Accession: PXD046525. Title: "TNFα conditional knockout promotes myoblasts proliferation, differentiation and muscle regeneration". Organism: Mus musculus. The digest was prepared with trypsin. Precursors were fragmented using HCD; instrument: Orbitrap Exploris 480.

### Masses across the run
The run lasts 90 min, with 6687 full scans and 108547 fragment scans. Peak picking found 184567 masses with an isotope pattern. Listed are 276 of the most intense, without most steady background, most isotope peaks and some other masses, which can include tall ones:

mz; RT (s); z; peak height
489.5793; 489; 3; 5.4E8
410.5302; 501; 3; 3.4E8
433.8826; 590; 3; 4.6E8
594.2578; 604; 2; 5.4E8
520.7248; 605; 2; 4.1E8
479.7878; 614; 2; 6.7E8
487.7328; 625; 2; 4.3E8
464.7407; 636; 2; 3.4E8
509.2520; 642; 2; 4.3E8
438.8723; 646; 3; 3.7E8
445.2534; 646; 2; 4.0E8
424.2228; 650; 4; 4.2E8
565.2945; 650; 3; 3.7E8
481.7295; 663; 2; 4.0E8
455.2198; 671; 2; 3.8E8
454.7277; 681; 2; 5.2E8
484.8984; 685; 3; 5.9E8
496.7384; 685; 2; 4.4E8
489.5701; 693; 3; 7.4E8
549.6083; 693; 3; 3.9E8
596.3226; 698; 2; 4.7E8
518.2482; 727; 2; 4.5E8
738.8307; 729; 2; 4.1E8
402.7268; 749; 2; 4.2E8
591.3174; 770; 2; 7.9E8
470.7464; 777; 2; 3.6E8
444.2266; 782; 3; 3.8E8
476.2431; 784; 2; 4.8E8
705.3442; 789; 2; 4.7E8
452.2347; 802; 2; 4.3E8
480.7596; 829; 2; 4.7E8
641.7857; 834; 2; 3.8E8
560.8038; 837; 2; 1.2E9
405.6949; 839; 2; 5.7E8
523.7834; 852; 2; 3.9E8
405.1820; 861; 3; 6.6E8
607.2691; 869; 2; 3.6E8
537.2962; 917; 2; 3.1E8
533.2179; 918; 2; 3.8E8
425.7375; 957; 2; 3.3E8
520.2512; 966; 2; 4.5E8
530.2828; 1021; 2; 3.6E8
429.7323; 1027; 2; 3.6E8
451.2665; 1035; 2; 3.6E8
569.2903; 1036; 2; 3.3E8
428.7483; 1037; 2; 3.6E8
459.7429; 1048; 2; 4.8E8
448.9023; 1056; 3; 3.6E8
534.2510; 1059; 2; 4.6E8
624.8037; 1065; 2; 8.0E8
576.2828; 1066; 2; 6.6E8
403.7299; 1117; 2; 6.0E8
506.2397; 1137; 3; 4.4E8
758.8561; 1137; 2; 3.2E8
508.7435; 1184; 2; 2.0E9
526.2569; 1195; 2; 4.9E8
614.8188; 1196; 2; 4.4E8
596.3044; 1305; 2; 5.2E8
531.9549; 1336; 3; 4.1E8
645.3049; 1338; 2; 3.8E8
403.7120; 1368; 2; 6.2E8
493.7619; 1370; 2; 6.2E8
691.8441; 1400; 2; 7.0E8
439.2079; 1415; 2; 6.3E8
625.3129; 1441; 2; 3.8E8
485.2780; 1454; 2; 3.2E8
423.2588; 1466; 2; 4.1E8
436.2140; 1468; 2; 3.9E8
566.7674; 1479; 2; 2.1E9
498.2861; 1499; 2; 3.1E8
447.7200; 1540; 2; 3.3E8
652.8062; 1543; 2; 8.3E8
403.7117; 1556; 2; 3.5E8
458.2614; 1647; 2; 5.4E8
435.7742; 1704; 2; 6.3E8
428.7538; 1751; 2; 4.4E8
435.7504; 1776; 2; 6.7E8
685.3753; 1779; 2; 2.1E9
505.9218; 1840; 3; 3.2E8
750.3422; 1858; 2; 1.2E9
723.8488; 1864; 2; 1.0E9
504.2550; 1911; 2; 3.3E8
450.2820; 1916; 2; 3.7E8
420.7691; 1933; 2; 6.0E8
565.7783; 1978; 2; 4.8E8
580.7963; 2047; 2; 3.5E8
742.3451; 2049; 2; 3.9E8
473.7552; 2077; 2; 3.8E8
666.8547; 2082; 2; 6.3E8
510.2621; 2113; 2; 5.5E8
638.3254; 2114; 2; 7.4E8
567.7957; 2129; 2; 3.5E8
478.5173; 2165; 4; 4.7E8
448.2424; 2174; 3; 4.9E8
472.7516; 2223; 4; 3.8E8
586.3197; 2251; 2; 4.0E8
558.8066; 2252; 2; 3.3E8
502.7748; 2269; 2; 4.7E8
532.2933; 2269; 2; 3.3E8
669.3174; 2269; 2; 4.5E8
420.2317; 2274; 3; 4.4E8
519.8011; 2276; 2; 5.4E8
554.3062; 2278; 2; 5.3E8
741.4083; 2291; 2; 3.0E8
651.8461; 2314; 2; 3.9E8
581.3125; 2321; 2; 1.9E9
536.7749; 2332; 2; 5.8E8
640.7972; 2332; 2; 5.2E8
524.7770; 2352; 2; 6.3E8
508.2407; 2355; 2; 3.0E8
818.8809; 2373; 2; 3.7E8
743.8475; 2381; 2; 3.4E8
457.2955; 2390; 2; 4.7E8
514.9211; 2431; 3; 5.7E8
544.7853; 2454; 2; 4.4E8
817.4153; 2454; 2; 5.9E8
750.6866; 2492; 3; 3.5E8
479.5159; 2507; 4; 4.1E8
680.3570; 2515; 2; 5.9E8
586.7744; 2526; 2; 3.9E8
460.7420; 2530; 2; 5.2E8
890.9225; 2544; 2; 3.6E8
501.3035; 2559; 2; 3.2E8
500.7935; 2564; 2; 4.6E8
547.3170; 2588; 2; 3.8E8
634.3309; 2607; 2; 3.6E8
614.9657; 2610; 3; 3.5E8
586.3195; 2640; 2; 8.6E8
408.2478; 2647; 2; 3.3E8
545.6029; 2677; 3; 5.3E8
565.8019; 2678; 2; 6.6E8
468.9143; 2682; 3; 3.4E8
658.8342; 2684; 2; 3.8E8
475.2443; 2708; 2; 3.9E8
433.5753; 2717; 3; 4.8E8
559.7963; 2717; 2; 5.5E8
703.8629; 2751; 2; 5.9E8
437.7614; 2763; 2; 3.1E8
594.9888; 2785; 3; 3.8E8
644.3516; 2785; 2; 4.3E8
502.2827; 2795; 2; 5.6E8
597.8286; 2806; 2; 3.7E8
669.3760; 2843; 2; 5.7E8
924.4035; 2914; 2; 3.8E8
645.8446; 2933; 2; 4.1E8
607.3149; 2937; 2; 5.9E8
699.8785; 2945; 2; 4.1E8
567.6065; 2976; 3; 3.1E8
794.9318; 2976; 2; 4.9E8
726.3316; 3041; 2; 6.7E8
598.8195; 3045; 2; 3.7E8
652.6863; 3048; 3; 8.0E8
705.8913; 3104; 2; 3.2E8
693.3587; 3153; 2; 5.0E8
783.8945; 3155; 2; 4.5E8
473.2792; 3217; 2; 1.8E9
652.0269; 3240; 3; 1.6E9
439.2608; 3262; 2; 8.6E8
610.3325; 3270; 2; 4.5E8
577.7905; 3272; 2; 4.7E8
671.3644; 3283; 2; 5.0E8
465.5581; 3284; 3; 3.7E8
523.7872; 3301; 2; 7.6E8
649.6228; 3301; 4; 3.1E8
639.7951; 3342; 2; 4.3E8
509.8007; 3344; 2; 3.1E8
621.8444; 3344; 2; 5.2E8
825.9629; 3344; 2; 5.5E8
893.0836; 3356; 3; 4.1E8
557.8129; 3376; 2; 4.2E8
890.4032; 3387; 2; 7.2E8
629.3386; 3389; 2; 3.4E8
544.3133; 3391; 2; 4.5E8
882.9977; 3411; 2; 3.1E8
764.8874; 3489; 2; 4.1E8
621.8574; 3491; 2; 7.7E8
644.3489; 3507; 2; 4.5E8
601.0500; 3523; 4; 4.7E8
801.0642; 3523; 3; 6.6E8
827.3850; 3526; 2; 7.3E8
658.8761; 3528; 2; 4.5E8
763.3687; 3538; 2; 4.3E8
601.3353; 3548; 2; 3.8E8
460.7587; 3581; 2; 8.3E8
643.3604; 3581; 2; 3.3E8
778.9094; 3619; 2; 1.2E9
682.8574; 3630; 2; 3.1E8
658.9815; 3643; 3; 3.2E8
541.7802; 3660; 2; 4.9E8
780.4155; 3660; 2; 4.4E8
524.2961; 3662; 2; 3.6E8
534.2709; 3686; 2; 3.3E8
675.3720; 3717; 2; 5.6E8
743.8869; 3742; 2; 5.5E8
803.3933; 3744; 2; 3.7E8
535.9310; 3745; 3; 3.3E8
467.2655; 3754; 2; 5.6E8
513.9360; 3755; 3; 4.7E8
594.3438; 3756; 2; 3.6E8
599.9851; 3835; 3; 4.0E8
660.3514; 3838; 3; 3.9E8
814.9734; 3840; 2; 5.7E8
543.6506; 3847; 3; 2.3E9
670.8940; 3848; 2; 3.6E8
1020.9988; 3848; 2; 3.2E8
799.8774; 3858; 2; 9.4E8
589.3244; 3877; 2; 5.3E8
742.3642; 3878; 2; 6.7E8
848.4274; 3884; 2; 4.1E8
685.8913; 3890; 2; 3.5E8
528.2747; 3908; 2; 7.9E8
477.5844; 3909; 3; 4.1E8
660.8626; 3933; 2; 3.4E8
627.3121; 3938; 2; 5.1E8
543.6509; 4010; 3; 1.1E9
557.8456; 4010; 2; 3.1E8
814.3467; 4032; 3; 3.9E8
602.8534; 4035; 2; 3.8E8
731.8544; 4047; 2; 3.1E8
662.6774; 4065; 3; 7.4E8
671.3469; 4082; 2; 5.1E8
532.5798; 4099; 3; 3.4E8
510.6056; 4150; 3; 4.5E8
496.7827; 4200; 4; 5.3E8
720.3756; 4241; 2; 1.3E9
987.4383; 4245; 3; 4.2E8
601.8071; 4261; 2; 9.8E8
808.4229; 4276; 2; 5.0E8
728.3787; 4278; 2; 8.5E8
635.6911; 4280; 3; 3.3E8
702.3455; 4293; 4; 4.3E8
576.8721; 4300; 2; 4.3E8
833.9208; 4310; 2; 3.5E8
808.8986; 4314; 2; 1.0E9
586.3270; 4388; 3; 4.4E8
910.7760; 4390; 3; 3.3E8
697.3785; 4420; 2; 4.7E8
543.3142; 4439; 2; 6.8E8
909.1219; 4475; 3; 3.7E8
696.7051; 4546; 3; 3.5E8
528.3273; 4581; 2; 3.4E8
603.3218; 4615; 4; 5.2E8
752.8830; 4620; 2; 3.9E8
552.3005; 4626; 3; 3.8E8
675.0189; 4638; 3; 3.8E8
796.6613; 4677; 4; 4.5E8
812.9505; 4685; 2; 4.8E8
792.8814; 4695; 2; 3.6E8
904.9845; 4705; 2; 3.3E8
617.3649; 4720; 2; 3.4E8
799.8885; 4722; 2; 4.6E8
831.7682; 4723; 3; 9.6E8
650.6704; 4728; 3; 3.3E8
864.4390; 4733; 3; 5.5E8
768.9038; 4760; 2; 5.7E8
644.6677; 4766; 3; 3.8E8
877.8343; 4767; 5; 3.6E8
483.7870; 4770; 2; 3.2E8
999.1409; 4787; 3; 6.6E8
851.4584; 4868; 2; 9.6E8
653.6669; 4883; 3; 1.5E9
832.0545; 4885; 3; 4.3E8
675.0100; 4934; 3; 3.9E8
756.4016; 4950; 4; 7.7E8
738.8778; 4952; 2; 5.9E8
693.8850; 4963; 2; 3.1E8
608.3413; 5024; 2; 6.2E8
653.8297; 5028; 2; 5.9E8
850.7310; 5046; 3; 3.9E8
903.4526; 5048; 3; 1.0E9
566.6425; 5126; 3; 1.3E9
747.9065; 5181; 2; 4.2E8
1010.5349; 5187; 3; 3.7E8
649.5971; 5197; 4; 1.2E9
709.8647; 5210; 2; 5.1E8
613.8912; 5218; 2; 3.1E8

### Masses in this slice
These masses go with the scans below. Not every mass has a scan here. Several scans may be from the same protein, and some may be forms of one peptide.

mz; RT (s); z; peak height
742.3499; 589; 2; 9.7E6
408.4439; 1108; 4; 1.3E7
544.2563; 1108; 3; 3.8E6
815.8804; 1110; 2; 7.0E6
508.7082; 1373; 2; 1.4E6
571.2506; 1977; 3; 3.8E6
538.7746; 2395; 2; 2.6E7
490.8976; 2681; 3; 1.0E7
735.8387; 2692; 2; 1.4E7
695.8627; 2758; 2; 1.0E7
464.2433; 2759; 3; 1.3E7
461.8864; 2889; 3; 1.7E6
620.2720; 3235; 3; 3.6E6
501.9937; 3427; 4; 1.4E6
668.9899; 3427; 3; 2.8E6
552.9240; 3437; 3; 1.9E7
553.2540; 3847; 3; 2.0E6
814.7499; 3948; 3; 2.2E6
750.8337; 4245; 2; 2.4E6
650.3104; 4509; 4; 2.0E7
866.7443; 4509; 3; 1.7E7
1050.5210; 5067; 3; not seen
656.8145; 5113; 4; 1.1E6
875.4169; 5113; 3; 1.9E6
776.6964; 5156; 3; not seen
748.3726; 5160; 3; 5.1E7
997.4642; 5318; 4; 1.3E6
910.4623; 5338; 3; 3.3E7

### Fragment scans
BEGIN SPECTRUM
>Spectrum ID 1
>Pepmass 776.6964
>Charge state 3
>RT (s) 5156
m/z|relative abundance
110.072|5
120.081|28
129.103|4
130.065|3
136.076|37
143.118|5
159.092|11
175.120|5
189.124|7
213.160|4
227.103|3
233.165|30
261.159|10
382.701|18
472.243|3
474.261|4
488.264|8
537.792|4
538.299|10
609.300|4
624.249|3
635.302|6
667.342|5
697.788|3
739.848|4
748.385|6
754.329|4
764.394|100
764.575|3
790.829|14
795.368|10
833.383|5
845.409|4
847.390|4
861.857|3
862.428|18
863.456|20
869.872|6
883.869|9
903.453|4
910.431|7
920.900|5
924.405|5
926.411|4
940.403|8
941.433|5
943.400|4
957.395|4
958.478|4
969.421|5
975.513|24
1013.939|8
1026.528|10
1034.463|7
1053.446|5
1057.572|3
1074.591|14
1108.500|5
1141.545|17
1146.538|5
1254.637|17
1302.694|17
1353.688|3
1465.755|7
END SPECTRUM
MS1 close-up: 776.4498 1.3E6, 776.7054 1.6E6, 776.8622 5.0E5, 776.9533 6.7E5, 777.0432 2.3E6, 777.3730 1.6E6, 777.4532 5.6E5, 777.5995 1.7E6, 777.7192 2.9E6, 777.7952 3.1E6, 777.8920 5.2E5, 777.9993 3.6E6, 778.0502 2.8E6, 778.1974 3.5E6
Fragment assignments:
189.124	y2
941.433	y15^2+
1034.463	y17^2+
261.159	b2
754.329	b13^2+
920.900	b15^2+
1013.939	b16^2+
233.165	a2
110.072	H immonium
120.081	F immonium
159.092	W immonium
Proposed sequence: IFGESEPESHEQHWFWIGL
Estimated confidence: fairly confident, 90%

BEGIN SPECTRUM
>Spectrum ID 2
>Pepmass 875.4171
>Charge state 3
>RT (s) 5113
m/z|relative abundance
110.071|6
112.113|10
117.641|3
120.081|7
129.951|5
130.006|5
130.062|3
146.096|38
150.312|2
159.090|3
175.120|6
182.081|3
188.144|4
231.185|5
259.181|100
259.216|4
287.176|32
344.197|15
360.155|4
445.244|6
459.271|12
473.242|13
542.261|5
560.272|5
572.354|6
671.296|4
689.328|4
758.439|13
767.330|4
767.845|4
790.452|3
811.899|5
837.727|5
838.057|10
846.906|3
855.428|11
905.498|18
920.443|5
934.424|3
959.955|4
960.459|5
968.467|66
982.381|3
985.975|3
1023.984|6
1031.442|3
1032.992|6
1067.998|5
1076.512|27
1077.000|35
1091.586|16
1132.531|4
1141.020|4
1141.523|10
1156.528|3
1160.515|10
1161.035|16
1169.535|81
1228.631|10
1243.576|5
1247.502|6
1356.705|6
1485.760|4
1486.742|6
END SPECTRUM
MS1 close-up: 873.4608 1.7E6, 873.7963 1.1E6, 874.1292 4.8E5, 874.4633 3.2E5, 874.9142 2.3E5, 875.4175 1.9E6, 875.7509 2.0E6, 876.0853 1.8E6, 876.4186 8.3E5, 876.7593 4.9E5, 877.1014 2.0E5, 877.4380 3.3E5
Fragment assignments:
175.120	y1
459.271	y4
572.354	y5
758.439	y6
905.498	y7
1091.586	y8
1228.631	y9
1356.705	y10
1485.760	y11
811.899	y12^2+
855.428	y13^2+
968.467	y15^2+
1032.992	y16^2+
1076.512	y17^2+
1141.020	y18^2+
1169.535	y19^2+
287.176	b2
344.197	b3
473.242	b4
560.272	b5
689.328	b6
767.330	b13^2+
846.906	y13-17^2+
959.955	y15-17^2+
1023.984	y16-18^2+
1067.998	y17-17^2+
1132.531	y18-17^2+
1160.515	y19-18^2+
1161.035	y19-17^2+
542.261	b5-18
671.296	b6-18
112.113	a1
259.181	a2
445.244	a4
110.071	H immonium
120.081	F immonium
159.090	W immonium
960.459	y15-17^2+ isotope
1141.523	y18^2+ isotope
Proposed sequence: (+26)-IFGESEPESHEQHWFWIGLNR
Estimated confidence: fairly confident, 85%
Lower-ranked matches: something unlisted [doubtful, 15%]

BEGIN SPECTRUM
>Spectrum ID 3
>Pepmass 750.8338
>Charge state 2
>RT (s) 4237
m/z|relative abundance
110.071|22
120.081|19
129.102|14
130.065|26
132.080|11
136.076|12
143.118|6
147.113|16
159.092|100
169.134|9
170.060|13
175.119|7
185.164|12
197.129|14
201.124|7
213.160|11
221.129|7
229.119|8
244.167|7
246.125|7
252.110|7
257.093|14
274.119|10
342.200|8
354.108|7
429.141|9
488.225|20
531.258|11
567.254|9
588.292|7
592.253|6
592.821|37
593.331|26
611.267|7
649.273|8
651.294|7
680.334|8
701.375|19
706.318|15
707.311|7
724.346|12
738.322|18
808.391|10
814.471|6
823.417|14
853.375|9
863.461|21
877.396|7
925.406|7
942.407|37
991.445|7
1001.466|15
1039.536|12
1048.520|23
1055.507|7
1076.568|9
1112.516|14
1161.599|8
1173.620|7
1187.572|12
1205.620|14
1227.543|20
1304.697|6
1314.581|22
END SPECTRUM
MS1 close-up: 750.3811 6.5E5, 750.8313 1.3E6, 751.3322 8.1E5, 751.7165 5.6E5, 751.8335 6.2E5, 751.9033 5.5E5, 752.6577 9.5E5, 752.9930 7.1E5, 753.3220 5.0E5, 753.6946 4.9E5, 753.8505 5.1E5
Fragment assignments:
488.225	y4
651.294	y5
738.322	y6
942.407	y8
1055.507	y9
1112.516	y10
1227.543	y11
1314.581	y12
274.119	b2
706.318	b12^2+
649.273	y12-17^2+
246.125	a2
110.071	H immonium
120.081	F immonium
136.076	Y immonium
159.092	W immonium
Proposed sequence: WSDGLGFSYHNFA
Estimated confidence: confident, 99%

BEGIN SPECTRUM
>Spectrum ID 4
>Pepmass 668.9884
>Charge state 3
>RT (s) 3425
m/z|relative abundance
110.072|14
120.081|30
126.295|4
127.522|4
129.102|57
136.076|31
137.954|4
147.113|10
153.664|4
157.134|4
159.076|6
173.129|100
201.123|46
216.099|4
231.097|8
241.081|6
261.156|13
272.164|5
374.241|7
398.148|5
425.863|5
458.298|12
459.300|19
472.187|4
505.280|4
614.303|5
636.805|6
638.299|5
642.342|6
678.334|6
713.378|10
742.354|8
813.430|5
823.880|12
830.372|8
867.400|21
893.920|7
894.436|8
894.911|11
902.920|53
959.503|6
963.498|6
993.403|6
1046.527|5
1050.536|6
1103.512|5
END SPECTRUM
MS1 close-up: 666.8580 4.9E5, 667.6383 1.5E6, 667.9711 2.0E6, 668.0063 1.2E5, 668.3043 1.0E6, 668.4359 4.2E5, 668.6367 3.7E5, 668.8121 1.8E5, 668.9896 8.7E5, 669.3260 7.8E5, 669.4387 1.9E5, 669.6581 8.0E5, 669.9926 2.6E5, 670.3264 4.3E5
Fragment assignments:
147.113	y1
261.156	y2
374.241	y3
505.280	y4
642.342	y5
713.378	y6
959.503	y8
742.354	y12^2+
823.880	y13^2+
867.400	y14^2+
902.920	y15^2+
201.123	b2
272.164	b3
129.102	y1-18
893.920	y15-18^2+
173.129	a2
159.076	int(AS)
110.072	H immonium
120.081	F immonium
136.076	Y immonium
Proposed sequence: SLASYEEEHFVAHMLNK
Estimated confidence: confident, 99%

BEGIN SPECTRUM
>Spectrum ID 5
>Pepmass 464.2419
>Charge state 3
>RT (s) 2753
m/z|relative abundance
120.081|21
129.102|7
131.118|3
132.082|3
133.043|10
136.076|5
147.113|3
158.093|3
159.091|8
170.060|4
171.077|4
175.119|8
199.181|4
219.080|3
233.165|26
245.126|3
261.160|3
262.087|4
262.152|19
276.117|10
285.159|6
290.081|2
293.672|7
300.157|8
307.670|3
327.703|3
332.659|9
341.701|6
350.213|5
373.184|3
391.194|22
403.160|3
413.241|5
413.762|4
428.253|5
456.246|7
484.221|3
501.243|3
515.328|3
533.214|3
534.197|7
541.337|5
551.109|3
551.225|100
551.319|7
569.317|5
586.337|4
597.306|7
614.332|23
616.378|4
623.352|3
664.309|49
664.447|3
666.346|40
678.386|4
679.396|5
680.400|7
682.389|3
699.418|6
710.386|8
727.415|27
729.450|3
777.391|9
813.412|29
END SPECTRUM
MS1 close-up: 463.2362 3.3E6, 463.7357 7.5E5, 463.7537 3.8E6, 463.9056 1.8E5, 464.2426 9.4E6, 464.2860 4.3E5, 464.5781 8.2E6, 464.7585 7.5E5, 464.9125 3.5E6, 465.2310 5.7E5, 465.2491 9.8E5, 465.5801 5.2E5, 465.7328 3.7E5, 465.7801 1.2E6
Fragment assignments:
175.119	y1
262.152	y2
391.194	y3
551.225	y4
276.117	y4^2+
664.309	y5
332.659	y5^2+
777.391	y6
158.093	b2^2+
501.243	b4
614.332	b5
307.670	b5^2+
727.415	b6
245.126	y2-17
373.184	y3-18
533.214	y4-18
534.197	y4-17
484.221	b4-17
597.306	b5-17
710.386	b6-17
586.337	a5
699.418	a6
262.087	int(C(cam)E-28)
290.081	int(C(cam)E)
300.157	int(DAL)
413.241	int(DALL)
428.253	int(KDAL)
133.043	C(cam) immonium
159.091	W immonium
Proposed sequence: WKDALLLC(cam)ESR
Estimated confidence: confident, 99%

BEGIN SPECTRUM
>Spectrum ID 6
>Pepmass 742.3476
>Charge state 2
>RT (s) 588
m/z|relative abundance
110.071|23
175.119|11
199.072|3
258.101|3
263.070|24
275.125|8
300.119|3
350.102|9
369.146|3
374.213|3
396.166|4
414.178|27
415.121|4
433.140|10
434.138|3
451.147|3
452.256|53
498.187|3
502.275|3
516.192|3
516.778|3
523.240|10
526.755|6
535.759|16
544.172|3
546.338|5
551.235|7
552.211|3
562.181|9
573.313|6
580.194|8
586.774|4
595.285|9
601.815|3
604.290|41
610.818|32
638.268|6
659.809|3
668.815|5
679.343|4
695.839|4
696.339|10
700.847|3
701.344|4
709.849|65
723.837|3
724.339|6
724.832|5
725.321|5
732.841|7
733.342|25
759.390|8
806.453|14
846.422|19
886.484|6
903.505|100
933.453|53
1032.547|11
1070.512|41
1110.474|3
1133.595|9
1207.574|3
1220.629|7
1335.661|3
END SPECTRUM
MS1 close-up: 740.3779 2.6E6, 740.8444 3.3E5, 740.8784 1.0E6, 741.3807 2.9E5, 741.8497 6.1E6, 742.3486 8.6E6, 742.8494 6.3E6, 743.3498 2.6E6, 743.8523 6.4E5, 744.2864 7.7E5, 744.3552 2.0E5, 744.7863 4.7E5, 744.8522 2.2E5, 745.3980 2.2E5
Fragment assignments:
175.119	y1
374.213	y3
502.275	y4
573.313	y5
759.390	y6
846.422	y7
933.453	y8
1070.512	y9
535.759	y9^2+
1207.574	y10
604.290	y10^2+
668.815	y11^2+
414.178	b3
551.235	b4
638.268	b5
1110.474	b9
526.755	y9-18^2+
595.285	y10-18^2+
659.809	y11-18^2+
396.166	b3-18
523.240	a4
733.342	precursor-18^2+
275.125	int(HH)
110.071	H immonium
Proposed sequence: FEHHSSWAQAQR
Estimated confidence: confident, 99%

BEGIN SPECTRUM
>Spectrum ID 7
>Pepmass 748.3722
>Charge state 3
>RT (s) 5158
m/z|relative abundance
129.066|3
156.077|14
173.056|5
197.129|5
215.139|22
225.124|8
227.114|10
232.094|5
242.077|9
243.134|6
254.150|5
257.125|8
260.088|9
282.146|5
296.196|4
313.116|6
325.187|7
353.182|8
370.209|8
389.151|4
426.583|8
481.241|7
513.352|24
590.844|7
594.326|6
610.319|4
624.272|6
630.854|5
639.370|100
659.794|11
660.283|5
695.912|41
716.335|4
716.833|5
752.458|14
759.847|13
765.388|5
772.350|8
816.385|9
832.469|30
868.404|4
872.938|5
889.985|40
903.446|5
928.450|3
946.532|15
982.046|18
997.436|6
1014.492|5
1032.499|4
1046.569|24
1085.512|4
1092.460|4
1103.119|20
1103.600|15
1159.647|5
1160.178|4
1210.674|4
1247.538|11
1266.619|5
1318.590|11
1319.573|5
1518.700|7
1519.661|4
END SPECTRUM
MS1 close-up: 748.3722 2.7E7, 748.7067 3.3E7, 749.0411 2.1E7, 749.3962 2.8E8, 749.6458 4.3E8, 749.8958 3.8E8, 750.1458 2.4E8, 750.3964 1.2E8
Fragment assignments:
156.077	y1
227.114	y2
610.319	y5
868.404	y7
997.436	y8
1247.538	y10
624.272	y10^2+
1318.590	y11
659.794	y11^2+
716.335	y12^2+
1518.700	y13
759.847	y13^2+
816.385	y14^2+
872.938	y15^2+
243.134	b2
928.450	y16-17^2+
225.124	b2-18
282.146	b3-18
353.182	b4-18
481.241	b5-18
594.326	b6-18
215.139	a2
257.125	int(GAQ)
370.209	int(LGAQ)
716.833	y12^2+ isotope
Proposed sequence: ELGAQLLSLASYEEEHFVAH
Estimated confidence: confident, 99%

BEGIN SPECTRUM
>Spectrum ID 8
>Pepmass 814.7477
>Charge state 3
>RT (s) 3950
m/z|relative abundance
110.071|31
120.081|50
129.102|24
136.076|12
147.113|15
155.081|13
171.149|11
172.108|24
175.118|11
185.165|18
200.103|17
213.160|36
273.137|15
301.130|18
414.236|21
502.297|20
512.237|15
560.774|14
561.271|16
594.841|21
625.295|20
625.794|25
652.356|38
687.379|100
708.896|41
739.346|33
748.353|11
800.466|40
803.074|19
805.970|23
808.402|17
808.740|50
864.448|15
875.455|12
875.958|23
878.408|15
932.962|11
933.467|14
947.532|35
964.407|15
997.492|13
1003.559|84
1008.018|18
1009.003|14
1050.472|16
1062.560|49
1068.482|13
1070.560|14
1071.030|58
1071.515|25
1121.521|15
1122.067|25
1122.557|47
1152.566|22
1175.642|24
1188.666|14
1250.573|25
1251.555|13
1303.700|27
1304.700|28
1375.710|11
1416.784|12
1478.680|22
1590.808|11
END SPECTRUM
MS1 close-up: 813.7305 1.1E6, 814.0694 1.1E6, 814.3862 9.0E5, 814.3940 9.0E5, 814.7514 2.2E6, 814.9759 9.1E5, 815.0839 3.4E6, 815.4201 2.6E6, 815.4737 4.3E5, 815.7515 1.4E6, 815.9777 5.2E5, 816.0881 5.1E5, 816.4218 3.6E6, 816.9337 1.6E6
Fragment assignments:
147.113	y1
502.297	y4
687.379	y6
800.466	y7
947.532	y8
1062.560	y9
1175.642	y10
1304.700	y11
1375.710	y12
1590.808	y14
864.448	y15^2+
1008.018	y18^2+
1122.067	y20^2+
200.103	b2
748.353	b14^2+
129.102	y1-18
512.237	b5-17
1050.472	b10-17
1121.521	b11-17
560.774	b11-18^2+
561.271	b11-17^2+
1250.573	b12-17
625.295	b12-18^2+
625.794	b12-17^2+
1478.680	b14-17
739.346	b14-18^2+
172.108	a2
808.740	precursor-18^3+
110.071	H immonium
120.081	F immonium
Proposed sequence: QADLTSVHSQAELDFLGQNLQK
Estimated confidence: confident, 99%

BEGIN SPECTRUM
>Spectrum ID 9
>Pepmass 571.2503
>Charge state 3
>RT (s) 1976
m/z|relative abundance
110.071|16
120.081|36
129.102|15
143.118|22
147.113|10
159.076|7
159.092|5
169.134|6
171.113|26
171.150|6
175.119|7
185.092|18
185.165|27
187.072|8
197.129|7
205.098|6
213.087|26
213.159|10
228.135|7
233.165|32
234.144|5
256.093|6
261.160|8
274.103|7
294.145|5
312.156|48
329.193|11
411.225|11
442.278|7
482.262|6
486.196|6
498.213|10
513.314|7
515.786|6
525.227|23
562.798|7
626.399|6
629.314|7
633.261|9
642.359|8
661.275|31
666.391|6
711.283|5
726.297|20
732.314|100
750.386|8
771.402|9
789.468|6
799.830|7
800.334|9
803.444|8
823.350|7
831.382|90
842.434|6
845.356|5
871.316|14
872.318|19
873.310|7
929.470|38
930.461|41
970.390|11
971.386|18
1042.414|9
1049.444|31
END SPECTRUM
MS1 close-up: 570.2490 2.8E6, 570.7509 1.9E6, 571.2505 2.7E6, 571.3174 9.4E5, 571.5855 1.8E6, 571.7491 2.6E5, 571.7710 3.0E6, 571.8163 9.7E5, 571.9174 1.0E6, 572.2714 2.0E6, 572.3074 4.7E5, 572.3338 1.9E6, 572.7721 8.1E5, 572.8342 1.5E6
Compared with scan 1, this peptide measures about 616.34 Da lighter. Shared peaks include that scan's b2. Shifted by that mass, divided by the ion's charge: scan 1's y15^2+ to 633.261 (y10^2+ here), y17^2+ to 726.297 (y12^2+ here).
Fragment assignments:
205.098	y1
823.350	y6
1049.444	y8
525.227	y8^2+
633.261	y10^2+
726.297	y12^2+
799.830	y13^2+
261.160	b2
233.165	a2
256.093	int(GES-18)
274.103	int(GES)
110.071	H immonium
120.081	F immonium
159.092	W immonium
800.334	y13^2+ isotope
Proposed sequence: IFGESEPESHEQHW
Estimated confidence: fairly confident, 85%
Lower-ranked matches: something unlisted [doubtful, 15%]

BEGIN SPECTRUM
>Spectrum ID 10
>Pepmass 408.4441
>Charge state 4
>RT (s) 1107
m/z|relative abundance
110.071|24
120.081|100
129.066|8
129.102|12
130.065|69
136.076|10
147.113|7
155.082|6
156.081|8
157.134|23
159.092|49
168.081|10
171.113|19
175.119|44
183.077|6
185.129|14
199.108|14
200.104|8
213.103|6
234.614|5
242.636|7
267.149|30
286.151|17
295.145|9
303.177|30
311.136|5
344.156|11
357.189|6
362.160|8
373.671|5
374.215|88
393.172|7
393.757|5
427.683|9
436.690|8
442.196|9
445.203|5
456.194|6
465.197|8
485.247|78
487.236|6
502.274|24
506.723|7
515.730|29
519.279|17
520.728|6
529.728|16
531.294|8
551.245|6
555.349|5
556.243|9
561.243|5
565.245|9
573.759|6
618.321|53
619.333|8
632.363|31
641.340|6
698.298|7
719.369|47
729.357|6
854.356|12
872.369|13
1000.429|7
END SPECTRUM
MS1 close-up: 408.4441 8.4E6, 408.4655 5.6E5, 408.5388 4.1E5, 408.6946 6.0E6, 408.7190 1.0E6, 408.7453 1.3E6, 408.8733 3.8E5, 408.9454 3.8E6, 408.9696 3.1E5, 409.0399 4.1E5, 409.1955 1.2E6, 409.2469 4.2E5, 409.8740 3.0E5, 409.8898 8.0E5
Against scan 6, the neutral mass is about 147.07 Da heavier. Shared peaks include that scan's y1, y3 and y4. Moved by the same mass: scan 6's b3 to 561.243 (b4 here), b4 to 698.298 (b5 here).
Fragment assignments:
175.119	y1
303.177	y2
374.215	y3
502.274	y4
295.145	b2
561.243	b4
698.298	b5
393.172	b6^2+
872.369	b7
436.690	b7^2+
529.728	b8^2+
565.245	b9^2+
286.151	y2-17
357.189	y3-17
485.247	y4-17
854.356	b7-18
427.683	b7-18^2+
520.728	b8-18^2+
556.243	b9-18^2+
267.149	a2
200.104	int(AQ)
362.160	int(HHS)
110.071	H immonium
120.081	F immonium
159.092	W immonium
Proposed sequence: FFEHHSSWAQAQR
Estimated confidence: confident, 99%

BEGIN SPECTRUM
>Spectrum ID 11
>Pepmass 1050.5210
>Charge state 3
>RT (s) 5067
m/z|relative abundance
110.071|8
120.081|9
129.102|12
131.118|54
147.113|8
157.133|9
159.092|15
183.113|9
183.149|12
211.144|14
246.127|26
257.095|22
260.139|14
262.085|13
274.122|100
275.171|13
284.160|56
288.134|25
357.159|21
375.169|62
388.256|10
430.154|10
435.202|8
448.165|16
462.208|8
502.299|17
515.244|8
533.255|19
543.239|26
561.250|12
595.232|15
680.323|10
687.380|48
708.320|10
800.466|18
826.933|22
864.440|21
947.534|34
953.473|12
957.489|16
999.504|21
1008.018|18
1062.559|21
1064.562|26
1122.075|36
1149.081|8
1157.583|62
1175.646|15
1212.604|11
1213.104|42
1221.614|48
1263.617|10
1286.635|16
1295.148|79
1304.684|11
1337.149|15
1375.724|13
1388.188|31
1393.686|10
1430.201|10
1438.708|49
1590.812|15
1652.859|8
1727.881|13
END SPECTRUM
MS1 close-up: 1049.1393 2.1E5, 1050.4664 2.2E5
Against scan 8, the neutral mass is about 707.32 Da heavier. Shared peaks include that scan's y9, y10, y11, y12, y14, y15^2+, y18^2+ and y20^2+.
Fragment assignments:
147.113	y1
275.171	y2
388.256	y3
502.299	y4
687.380	y6
800.466	y7
947.534	y8
1062.559	y9
1175.646	y10
1304.684	y11
1375.724	y12
1590.812	y14
1727.881	y15
864.440	y15^2+
957.489	y17^2+
1008.018	y18^2+
1064.562	y19^2+
1122.075	y20^2+
1157.583	y21^2+
1221.614	y22^2+
1295.148	y23^2+
1388.188	y24^2+
1438.708	y25^2+
274.122	b2
375.169	b3
561.250	b4
708.320	b5
129.102	y1-18
999.504	y18-17^2+
1149.081	y21-17^2+
1212.604	y22-18^2+
1213.104	y22-17^2+
1286.635	y23-17^2+
1430.201	y25-17^2+
357.159	b3-18
543.239	b4-18
246.127	a2
533.255	a4
680.323	a5
260.139	int(TW-28)
262.085	int(C(cam)T)
288.134	int(TW)
430.154	int(C(cam)TW-18)
435.202	int(TWF)
448.165	int(C(cam)TW)
595.232	int(C(cam)TWF)
110.071	H immonium
120.081	F immonium
159.092	W immonium
Proposed sequence: IC(cam)TWFQADLTSVHSQAELDFLGQNLQK
Estimated confidence: confident, 99%

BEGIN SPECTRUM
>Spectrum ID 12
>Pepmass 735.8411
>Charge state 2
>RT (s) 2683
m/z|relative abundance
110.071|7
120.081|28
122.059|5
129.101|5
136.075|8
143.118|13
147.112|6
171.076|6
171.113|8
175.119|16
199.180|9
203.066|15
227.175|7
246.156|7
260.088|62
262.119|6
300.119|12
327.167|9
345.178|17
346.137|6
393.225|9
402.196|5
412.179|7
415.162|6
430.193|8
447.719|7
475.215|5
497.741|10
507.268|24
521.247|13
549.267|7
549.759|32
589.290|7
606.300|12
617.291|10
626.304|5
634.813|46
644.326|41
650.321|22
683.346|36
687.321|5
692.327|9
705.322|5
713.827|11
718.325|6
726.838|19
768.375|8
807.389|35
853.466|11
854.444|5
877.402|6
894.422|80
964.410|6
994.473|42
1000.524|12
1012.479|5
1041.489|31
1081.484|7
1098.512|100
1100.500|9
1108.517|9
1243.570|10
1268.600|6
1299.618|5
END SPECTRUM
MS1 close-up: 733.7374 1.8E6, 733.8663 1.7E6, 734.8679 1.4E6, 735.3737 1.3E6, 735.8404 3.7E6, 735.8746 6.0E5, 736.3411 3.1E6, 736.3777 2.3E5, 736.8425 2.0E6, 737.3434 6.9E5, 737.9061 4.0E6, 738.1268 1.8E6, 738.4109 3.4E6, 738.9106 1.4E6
Fragment assignments:
175.119	y1
246.156	y2
393.225	y3
507.268	y4
644.326	y5
807.389	y6
894.422	y7
447.719	y7^2+
1041.489	y8
521.247	y8^2+
1098.512	y9
549.759	y9^2+
606.300	y10^2+
634.813	y11^2+
692.327	y12^2+
203.066	b2
260.088	b3
430.193	b5
964.410	b9
877.402	y7-17
1081.484	y9-17
626.304	y11-17^2+
412.179	b5-18
402.196	a5
726.838	precursor-18^2+
143.118	int(GL-28)
171.113	int(GL)
262.119	int(NF)
110.071	H immonium
120.081	F immonium
136.075	Y immonium
Proposed sequence: SDGLGFSYHNFAR
Estimated confidence: confident, 99%

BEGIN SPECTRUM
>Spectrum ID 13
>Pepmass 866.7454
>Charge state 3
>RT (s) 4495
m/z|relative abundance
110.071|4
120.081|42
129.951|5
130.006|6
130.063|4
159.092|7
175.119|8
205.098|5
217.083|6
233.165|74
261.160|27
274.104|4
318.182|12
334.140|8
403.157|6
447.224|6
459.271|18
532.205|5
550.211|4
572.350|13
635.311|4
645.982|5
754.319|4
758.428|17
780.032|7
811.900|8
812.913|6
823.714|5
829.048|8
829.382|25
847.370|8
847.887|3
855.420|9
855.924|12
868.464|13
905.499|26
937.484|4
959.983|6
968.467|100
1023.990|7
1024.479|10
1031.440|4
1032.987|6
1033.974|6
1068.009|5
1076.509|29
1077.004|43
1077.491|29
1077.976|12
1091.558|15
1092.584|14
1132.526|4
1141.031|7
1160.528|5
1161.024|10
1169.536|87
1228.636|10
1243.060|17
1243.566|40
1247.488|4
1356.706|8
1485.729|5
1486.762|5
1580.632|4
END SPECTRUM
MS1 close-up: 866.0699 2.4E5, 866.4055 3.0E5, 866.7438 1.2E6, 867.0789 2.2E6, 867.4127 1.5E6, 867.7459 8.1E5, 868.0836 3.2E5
Relative to scan 2, this peptide measures about 26.02 Da lighter. The peaks in common include that scan's y11, y12^2+, y13^2+, y15^2+, y16^2+, y17^2+, y18^2+ and y19^2+. Moved by the same mass, divided by the ion's charge: that scan's b2 to 261.160, b3 to 318.182, b4 to 447.224, b13^2+ to 754.319.
Fragment assignments:
175.119	y1
459.271	y4
572.350	y5
758.428	y6
905.499	y7
1091.558	y8
1228.636	y9
1356.706	y10
1485.729	y11
811.900	y12^2+
855.420	y13^2+
968.467	y15^2+
1032.987	y16^2+
1076.509	y17^2+
1141.031	y18^2+
1169.536	y19^2+
780.032	y19^3+
1243.060	y20^2+
829.048	y20^3+
261.160	b2
318.182	b3
447.224	b4
754.319	b13^2+
847.370	b14^2+
1023.990	y16-18^2+
1024.479	y16-17^2+
1068.009	y17-17^2+
1132.526	y18-17^2+
1160.528	y19-18^2+
1161.024	y19-17^2+
233.165	a2
205.098	int(FG)
217.083	int(ES)
274.104	int(GES)
334.140	int(FGE)
110.071	H immonium
120.081	F immonium
159.092	W immonium
855.924	y13^2+ isotope
1077.004	y17^2+ isotope
1243.566	y20^2+ isotope
Proposed sequence: IFGESEPESHEQHWFWIGLNR
Estimated confidence: confident, 99%

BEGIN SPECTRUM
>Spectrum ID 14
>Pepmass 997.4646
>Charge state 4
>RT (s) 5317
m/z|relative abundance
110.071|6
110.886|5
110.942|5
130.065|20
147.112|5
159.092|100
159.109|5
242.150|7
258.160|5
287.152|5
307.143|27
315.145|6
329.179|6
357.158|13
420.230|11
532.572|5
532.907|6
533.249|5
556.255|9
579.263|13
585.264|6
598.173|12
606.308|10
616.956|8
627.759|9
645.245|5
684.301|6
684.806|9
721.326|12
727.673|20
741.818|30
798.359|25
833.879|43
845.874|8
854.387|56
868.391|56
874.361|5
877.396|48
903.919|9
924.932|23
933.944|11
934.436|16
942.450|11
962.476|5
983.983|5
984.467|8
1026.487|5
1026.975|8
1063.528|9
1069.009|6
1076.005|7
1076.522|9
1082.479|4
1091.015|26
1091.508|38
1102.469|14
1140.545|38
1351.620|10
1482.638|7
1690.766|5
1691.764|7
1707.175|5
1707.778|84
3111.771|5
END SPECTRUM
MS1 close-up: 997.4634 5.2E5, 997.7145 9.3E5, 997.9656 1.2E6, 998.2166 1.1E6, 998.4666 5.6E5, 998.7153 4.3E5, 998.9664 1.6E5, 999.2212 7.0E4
Fragment assignments:
147.112	y1
307.143	y2
420.230	y3
606.308	y4
721.326	y5
962.476	y7
1063.528	y8
1351.620	y10
1707.778	y13
854.387	y13^2+
903.919	y14^2+
934.436	y31^4+
598.173	b5
627.759	b11^2+
684.301	b12^2+
1482.638	b13
741.818	b13^2+
798.359	b14^2+
532.572	b14^3+
833.879	b15^2+
556.255	b15^3+
877.396	b16^2+
585.264	b16^3+
933.944	b17^2+
1091.015	b19^2+
727.673	b19^3+
1140.545	b20^2+
1690.766	y13-17
845.874	y13-17^2+
868.391	b16-18^2+
924.932	b17-18^2+
1082.479	b19-17^2+
242.150	int(LQ)
287.152	int(QW-28)
315.145	int(QW)
329.179	int(SLQ)
357.158	int(PMQ)
645.245	int(PMQC(cam)Q)
110.071	H immonium
159.092	W immonium
532.907	b14^3+ isotope
684.806	b12^2+ isotope
1091.508	b19^2+ isotope
1691.764	y13-17 isotope
Proposed sequence: HDDDDIRGC(cam)AVLDLASLQWVPMQC(cam)QTQLDWIC(cam)K
Estimated confidence: confident, 99%

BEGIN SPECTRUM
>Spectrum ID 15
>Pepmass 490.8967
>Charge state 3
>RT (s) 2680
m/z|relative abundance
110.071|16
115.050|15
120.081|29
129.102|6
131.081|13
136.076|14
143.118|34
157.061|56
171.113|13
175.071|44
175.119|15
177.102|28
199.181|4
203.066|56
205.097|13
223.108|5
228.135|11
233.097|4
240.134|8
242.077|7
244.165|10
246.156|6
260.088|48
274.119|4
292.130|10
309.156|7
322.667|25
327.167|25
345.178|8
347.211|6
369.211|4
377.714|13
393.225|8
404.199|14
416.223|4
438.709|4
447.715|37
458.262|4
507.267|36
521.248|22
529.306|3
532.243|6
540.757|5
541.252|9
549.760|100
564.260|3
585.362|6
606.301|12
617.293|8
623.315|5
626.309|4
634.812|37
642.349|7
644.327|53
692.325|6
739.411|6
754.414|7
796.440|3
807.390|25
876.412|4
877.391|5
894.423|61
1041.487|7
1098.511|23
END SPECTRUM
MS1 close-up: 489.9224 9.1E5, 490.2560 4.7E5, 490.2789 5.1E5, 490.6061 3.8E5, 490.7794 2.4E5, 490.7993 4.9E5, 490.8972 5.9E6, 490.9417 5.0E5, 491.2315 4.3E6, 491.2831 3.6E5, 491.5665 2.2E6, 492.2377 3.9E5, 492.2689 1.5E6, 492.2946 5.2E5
The same neutral mass as scan 12, at another charge and at about the same time. The peaks in common include that scan's y7^2+, y8, y8^2+, y9, y9^2+, y10^2+, y11^2+ and y12^2+.
Fragment assignments:
175.119	y1
246.156	y2
393.225	y3
507.267	y4
644.327	y5
322.667	y5^2+
807.390	y6
404.199	y6^2+
894.423	y7
447.715	y7^2+
1041.487	y8
521.248	y8^2+
1098.511	y9
549.760	y9^2+
606.301	y10^2+
634.812	y11^2+
692.325	y12^2+
203.066	b2
260.088	b3
876.412	y7-18
877.391	y7-17
438.709	y7-18^2+
540.757	y9-18^2+
541.252	y9-17^2+
242.077	b3-18
175.071	a2
143.118	int(GL-28)
171.113	int(GL)
177.102	int(GF-28)
205.097	int(GF)
228.135	int(GLG)
274.119	int(GFS-18)
292.130	int(GFS)
110.071	H immonium
120.081	F immonium
136.076	Y immonium
Proposed sequence: SDGLGFSYHNFAR
Estimated confidence: confident, 99%

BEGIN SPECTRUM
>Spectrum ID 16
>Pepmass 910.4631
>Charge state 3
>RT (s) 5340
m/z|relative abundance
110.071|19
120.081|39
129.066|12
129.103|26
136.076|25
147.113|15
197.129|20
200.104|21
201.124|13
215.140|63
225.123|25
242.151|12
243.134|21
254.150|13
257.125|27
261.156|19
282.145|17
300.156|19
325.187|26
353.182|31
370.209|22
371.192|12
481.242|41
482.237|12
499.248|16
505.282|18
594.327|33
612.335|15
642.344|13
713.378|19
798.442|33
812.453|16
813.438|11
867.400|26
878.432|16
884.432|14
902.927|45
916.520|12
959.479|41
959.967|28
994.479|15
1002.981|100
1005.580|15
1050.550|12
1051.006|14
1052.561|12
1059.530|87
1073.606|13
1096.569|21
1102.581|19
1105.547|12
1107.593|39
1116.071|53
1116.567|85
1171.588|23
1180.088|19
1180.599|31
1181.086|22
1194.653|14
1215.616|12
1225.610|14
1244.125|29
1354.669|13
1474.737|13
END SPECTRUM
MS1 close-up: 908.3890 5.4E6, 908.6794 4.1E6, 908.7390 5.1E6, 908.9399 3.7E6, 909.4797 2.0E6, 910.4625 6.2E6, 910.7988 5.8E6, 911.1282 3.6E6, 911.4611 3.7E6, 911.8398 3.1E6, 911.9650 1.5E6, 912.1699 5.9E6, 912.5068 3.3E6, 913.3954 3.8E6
Against scan 7, this peptide measures about 486.27 Da heavier. Recurring here: scan 7's b2. Moved by the same mass, divided by the ion's charge: that scan's y1 to 642.344 (y5 here), y2 to 713.378 (y6 here), y5 to 1096.569 (y9 here), y7 to 1354.669 (y11 here), y10^2+ to 867.400 (y14^2+ here).
Fragment assignments:
147.113	y1
261.156	y2
505.282	y4
642.344	y5
713.378	y6
1096.569	y9
1225.610	y10
1354.669	y11
867.400	y14^2+
902.927	y15^2+
1002.981	y17^2+
1059.530	y18^2+
1116.071	y19^2+
1180.088	y20^2+
1215.616	y21^2+
1244.125	y22^2+
243.134	b2
300.156	b3
371.192	b4
499.248	b5
612.335	b6
812.453	b8
959.479	b17^2+
129.103	y1-18
994.479	y17-17^2+
1051.006	y18-17^2+
1171.588	y20-17^2+
225.123	b2-18
282.145	b3-18
353.182	b4-18
481.242	b5-18
594.327	b6-18
215.140	a2
129.066	int(GA)
200.104	int(AQ)
201.124	int(LS)
242.151	int(QL)
257.125	int(GAQ)
370.209	int(LGAQ)
110.071	H immonium
120.081	F immonium
136.076	Y immonium
1116.567	y19^2+ isotope
1180.599	y20^2+ isotope
Proposed sequence: ELGAQLLSLASYEEEHFVAHMLNK
Estimated confidence: confident, 99%

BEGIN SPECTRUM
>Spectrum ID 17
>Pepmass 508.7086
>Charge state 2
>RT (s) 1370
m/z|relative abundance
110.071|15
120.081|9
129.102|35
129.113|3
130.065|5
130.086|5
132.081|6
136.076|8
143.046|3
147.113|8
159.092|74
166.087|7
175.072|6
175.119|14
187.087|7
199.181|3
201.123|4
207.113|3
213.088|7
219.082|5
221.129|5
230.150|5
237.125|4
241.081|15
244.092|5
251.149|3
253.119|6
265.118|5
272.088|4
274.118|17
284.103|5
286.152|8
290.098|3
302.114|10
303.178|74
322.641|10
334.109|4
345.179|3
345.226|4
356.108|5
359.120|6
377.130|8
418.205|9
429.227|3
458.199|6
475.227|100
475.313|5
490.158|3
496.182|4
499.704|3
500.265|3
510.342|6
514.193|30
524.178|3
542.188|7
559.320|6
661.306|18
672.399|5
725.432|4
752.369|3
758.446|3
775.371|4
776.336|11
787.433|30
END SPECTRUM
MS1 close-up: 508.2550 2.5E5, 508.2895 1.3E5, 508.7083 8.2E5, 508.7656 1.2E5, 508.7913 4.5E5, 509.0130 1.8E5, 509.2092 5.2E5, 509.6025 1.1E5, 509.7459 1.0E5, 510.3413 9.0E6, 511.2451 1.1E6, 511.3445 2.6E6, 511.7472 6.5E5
Fragment assignments:
175.119	y1
303.178	y2
418.205	y3
475.227	y4
661.306	y5
776.336	y6
241.081	b2
356.108	b3
542.188	b4
286.152	y2-17
458.199	y4-17
322.641	y5-17^2+
524.178	b4-18
213.088	a2
514.193	a4
499.704	precursor-18^2+
244.092	int(DQ)
274.118	int(DW-28)
302.114	int(DW)
129.113	R immonium
159.092	W immonium
Proposed sequence: (pyro)-QEDWGDQR
Estimated confidence: confident, 99%

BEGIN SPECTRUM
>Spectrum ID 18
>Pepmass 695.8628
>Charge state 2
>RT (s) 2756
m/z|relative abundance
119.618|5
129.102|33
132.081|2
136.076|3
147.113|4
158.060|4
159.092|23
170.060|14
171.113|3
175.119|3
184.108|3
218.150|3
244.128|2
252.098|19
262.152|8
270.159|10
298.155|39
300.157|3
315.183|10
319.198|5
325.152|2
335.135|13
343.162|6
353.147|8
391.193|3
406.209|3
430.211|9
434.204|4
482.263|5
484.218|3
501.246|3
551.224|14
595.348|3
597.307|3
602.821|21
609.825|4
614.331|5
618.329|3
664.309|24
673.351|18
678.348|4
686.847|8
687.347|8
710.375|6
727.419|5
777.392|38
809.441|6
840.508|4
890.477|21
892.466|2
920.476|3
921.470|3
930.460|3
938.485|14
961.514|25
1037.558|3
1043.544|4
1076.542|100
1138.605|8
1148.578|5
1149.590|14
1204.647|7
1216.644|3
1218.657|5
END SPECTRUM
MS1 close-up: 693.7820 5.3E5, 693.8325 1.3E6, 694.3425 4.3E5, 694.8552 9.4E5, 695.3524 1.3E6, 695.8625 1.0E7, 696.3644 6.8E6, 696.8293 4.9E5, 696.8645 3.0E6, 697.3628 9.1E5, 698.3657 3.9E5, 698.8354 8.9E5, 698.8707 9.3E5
Same neutral mass as scan 5, in a different charge state and at about the same time. The peaks in common include scan 5's b5, b6, y1, y2, y3, y4, y5 and y6.
Fragment assignments:
175.119	y1
262.152	y2
391.193	y3
551.224	y4
664.309	y5
777.392	y6
890.477	y7
961.514	y8
1076.542	y9
1204.647	y10
602.821	y10^2+
315.183	b2
430.211	b3
501.246	b4
614.331	b5
727.419	b6
840.508	b7
298.155	b2-17
484.218	b4-17
597.307	b5-17
687.347	precursor-17^2+
244.128	int(KD)
300.157	int(DAL)
159.092	W immonium
Proposed sequence: WKDALLLC(cam)ESR
Estimated confidence: confident, 99%

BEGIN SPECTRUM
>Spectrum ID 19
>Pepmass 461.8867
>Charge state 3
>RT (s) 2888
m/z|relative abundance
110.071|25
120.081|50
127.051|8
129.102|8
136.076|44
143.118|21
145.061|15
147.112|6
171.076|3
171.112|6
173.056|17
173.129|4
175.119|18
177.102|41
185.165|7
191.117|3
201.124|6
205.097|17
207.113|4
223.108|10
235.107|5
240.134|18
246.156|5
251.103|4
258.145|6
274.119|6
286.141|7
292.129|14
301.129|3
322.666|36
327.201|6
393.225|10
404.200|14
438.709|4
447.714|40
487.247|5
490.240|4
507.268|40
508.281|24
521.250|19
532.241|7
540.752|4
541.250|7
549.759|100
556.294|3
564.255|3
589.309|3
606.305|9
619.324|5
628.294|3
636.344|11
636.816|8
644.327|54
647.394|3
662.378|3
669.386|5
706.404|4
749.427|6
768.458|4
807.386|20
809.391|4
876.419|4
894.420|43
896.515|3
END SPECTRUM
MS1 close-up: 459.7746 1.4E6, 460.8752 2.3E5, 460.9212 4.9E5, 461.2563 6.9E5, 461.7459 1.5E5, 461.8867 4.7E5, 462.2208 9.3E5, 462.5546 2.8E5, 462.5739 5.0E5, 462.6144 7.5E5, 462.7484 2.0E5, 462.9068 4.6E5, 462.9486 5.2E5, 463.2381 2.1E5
Compared with scan 12, the neutral mass is about 87.03 Da lighter. Recurring here: scan 12's y4, y5, y6, y7, y7^2+, y8^2+, y9^2+ and y10^2+. Moved by the same mass: that scan's b3 to 173.056 (b2 here).
Fragment assignments:
175.119	y1
246.156	y2
393.225	y3
507.268	y4
644.327	y5
322.666	y5^2+
807.386	y6
404.200	y6^2+
894.420	y7
447.714	y7^2+
521.250	y8^2+
549.759	y9^2+
606.305	y10^2+
173.056	b2
286.141	b3
490.240	y4-17
876.419	y7-18
438.709	y7-18^2+
540.752	y9-18^2+
541.250	y9-17^2+
145.061	a2
258.145	a3
143.118	int(GL-28)
171.112	int(GL)
177.102	int(GF-28)
205.097	int(GF)
207.113	int(FS-28)
223.108	int(SY-28)
235.107	int(FS)
251.103	int(SY)
274.119	int(GFS-18)
292.129	int(GFS)
301.129	int(YH)
110.071	H immonium
120.081	F immonium
136.076	Y immonium
Proposed sequence: DGLGFSYHNFAR
Estimated confidence: confident, 99%

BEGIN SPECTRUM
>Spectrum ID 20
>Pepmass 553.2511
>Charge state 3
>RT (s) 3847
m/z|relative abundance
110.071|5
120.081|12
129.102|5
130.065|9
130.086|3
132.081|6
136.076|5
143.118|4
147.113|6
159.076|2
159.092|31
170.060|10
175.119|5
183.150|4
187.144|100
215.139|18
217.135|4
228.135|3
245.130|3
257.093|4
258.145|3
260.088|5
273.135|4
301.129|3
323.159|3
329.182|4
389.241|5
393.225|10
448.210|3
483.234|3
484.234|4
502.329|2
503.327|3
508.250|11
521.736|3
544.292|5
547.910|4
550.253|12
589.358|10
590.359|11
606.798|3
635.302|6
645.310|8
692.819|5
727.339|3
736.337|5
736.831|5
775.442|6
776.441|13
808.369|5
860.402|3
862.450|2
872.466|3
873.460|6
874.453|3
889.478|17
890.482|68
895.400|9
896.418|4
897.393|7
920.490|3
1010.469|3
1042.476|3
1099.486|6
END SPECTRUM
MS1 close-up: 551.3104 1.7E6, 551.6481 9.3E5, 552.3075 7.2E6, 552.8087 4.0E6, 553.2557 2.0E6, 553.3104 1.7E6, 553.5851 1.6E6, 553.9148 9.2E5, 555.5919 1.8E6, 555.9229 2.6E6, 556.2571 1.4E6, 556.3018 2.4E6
Relative to scan 3, the neutral mass is about 157.08 Da heavier. Moved by the same mass: scan 3's y4 to 645.310 (y5 here), y5 to 808.369 (y6 here), y6 to 895.400 (y7 here), y8 to 1099.486 (y9 here).
Fragment assignments:
175.119	y1
393.225	y3
508.250	y4
645.310	y5
323.159	y5^2+
808.369	y6
895.400	y7
448.210	y7^2+
1042.476	y8
521.736	y8^2+
1099.486	y9
550.253	y9^2+
606.798	y10^2+
635.302	y11^2+
692.819	y12^2+
736.337	y13^2+
727.339	y13-18^2+
228.135	int(GLG)
260.088	int(SDG)
110.071	H immonium
120.081	F immonium
136.076	Y immonium
159.092	W immonium
Proposed sequence: WSDGLGFSYHN(deam)FAR
Estimated confidence: confident, 99%

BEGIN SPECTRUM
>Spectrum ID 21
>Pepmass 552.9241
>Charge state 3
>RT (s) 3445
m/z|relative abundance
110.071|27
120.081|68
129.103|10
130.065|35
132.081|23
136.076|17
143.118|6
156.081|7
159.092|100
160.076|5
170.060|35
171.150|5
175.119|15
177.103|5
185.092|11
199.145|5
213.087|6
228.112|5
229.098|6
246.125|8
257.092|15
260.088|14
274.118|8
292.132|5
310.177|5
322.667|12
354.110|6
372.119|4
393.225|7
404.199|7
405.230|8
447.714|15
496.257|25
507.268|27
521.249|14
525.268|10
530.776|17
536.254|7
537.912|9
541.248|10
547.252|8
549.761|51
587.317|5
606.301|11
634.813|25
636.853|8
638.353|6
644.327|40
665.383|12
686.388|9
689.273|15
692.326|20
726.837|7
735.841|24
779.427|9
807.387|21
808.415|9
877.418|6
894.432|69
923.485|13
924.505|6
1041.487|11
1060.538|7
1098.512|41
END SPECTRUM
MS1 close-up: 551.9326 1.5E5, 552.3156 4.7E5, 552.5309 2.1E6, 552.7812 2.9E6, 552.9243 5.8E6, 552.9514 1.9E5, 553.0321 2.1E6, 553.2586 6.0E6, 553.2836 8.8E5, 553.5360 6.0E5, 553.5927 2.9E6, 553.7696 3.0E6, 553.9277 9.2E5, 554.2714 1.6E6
Compared with scan 20, this peptide measures about 0.98 Da lighter. The peaks in common include scan 20's y1 and y3. Shifted by that mass, divided by the ion's charge: that scan's y4 to 507.268, y5 to 644.327, y5^2+ to 322.667, y6 to 807.387, y7^2+ to 447.714.
Fragment assignments:
175.119	y1
393.225	y3
507.268	y4
644.327	y5
322.667	y5^2+
807.387	y6
404.199	y6^2+
447.714	y7^2+
1041.487	y8
521.249	y8^2+
1098.512	y9
549.761	y9^2+
606.301	y10^2+
634.813	y11^2+
692.326	y12^2+
735.841	y13^2+
274.118	b2
726.837	y13-18^2+
246.125	a2
547.252	precursor-17^3+
260.088	int(SDG)
292.132	int(GFS)
110.071	H immonium
120.081	F immonium
136.076	Y immonium
159.092	W immonium
Proposed sequence: WSDGLGFSYHNFAR
Estimated confidence: confident, 99%

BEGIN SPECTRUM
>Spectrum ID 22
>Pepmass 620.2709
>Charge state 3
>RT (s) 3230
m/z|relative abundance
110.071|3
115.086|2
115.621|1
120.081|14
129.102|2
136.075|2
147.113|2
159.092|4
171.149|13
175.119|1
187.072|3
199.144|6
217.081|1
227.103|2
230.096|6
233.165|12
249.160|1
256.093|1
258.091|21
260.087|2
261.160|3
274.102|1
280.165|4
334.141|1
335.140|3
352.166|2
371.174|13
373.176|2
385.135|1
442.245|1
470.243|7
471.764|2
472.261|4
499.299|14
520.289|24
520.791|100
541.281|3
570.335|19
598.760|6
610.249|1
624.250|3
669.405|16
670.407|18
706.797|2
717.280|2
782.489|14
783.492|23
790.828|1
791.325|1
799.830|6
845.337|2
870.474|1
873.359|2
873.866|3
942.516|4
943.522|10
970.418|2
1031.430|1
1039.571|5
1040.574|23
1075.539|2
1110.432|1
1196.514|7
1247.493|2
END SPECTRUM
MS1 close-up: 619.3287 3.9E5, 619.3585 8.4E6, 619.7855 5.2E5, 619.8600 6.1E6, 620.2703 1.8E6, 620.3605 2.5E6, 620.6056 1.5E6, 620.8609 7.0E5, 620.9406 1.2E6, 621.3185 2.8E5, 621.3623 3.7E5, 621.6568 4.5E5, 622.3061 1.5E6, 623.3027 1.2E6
Against scan 9, the neutral mass is about 147.06 Da heavier. Recurring here: that scan's b2. Moved by the same mass, divided by the ion's charge: scan 9's y1 to 352.166 (y2 here), y6 to 970.418 (y7 here), y8 to 1196.514 (y9 here), y8^2+ to 598.760 (y9^2+ here), y10^2+ to 706.797 (y11^2+ here).
Fragment assignments:
352.166	y2
970.418	y7
1196.514	y9
598.760	y9^2+
706.797	y11^2+
799.830	y13^2+
873.359	y14^2+
261.160	b2
790.828	y13-18^2+
233.165	a2
110.071	H immonium
120.081	F immonium
159.092	W immonium
791.325	y13-18^2+ isotope
873.866	y14^2+ isotope
Proposed sequence: IFGESEPESHEQHWF
Estimated confidence: fairly confident, 85%
Lower-ranked matches: something unlisted [doubtful, 15%]

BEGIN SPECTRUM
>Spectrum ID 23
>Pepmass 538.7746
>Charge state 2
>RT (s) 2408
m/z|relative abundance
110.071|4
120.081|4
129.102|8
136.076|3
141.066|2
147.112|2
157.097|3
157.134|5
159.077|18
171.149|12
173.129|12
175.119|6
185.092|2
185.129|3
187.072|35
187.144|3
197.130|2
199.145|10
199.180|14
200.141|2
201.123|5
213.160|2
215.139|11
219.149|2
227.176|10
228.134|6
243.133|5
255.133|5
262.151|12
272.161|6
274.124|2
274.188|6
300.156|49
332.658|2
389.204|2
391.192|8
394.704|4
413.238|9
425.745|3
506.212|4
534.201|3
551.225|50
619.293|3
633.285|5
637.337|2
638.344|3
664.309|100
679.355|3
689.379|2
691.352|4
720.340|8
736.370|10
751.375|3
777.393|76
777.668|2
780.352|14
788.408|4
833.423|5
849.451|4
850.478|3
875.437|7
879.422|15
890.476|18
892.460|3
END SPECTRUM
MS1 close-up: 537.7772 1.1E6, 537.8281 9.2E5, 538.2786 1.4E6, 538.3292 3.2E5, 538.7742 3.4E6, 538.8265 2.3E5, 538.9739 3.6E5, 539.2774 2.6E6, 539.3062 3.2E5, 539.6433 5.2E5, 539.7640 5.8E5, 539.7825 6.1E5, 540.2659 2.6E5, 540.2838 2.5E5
Against scan 5, this peptide measures about 314.17 Da lighter. Recurring here: scan 5's y1, y2, y3, y4, y5, y5^2+ and y6. Moved by the same mass: scan 5's b4 to 187.072 (b2 here), b5 to 300.156 (b3 here), b6 to 413.238 (b4 here).
Fragment assignments:
175.119	y1
262.151	y2
391.192	y3
551.225	y4
664.309	y5
332.658	y5^2+
777.393	y6
389.204	y6^2+
890.476	y7
187.072	b2
300.156	b3
413.238	b4
534.201	y4-17
159.077	a2
272.161	a3
157.134	int(AL-28)
185.129	int(AL)
199.180	int(LL-28)
227.176	int(LL)
274.124	int(LC(cam))
Proposed sequence: DALLLC(cam)ESR
Estimated confidence: confident, 99%

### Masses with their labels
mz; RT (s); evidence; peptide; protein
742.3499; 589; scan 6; FEHHSSWAQAQR; Mrc2
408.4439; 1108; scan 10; FFEHHSSWAQAQR; Mrc2
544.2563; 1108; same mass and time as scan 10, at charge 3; FFEHHSSWAQAQR; Mrc2
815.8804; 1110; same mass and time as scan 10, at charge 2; FFEHHSSWAQAQR; Mrc2
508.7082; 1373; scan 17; (pyro)-QEDWGDQR; Mrc2
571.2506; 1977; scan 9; IFGESEPESHEQHW; Mrc2
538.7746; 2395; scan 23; DALLLC(cam)ESR; Mrc2
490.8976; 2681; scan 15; SDGLGFSYHNFAR; Mrc2
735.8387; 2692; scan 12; SDGLGFSYHNFAR; Mrc2
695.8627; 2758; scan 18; WKDALLLC(cam)ESR; Mrc2
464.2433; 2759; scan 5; WKDALLLC(cam)ESR; Mrc2
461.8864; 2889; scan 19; DGLGFSYHNFAR; Mrc2
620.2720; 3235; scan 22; IFGESEPESHEQHWF; Mrc2
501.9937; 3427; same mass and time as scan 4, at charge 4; SLASYEEEHFVAHMLNK; Mrc2
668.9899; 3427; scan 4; SLASYEEEHFVAHMLNK; Mrc2
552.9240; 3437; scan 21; WSDGLGFSYHNFAR; Mrc2
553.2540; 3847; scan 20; WSDGLGFSYHN(deam)FAR; Mrc2
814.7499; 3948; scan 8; QADLTSVHSQAELDFLGQNLQK; Mrc2
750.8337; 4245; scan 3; WSDGLGFSYHNFA; Mrc2
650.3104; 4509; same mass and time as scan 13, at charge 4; IFGESEPESHEQHWFWIGLNR; Mrc2
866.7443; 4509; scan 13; IFGESEPESHEQHWFWIGLNR; Mrc2
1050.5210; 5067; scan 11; IC(cam)TWFQADLTSVHSQAELDFLGQNLQK; Mrc2
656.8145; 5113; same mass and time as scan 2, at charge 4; (+26)-IFGESEPESHEQHWFWIGLNR; Mrc2
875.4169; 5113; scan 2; (+26)-IFGESEPESHEQHWFWIGLNR; Mrc2
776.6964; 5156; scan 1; IFGESEPESHEQHWFWIGL; Mrc2
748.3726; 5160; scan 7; ELGAQLLSLASYEEEHFVAH; Mrc2
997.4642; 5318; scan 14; HDDDDIRGC(cam)AVLDLASLQWVPMQC(cam)QTQLDWIC(cam)K; Mrc2
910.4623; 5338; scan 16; ELGAQLLSLASYEEEHFVAHMLNK; Mrc2

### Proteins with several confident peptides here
- Scans 1, 2, 3, 4, 5, 6, 7, 8, 9, 10, 11, 12, 13, 14, 15, 16, 17, 18, 19, 20, 21, 22 and 23: 19 peptides of C-type mannose receptor 2 (Mrc2, Q64449). These scans cover residues 705-749, 760-773, 776-808, 838-877, 933-940 and 1145-1155 of its 1479 residues.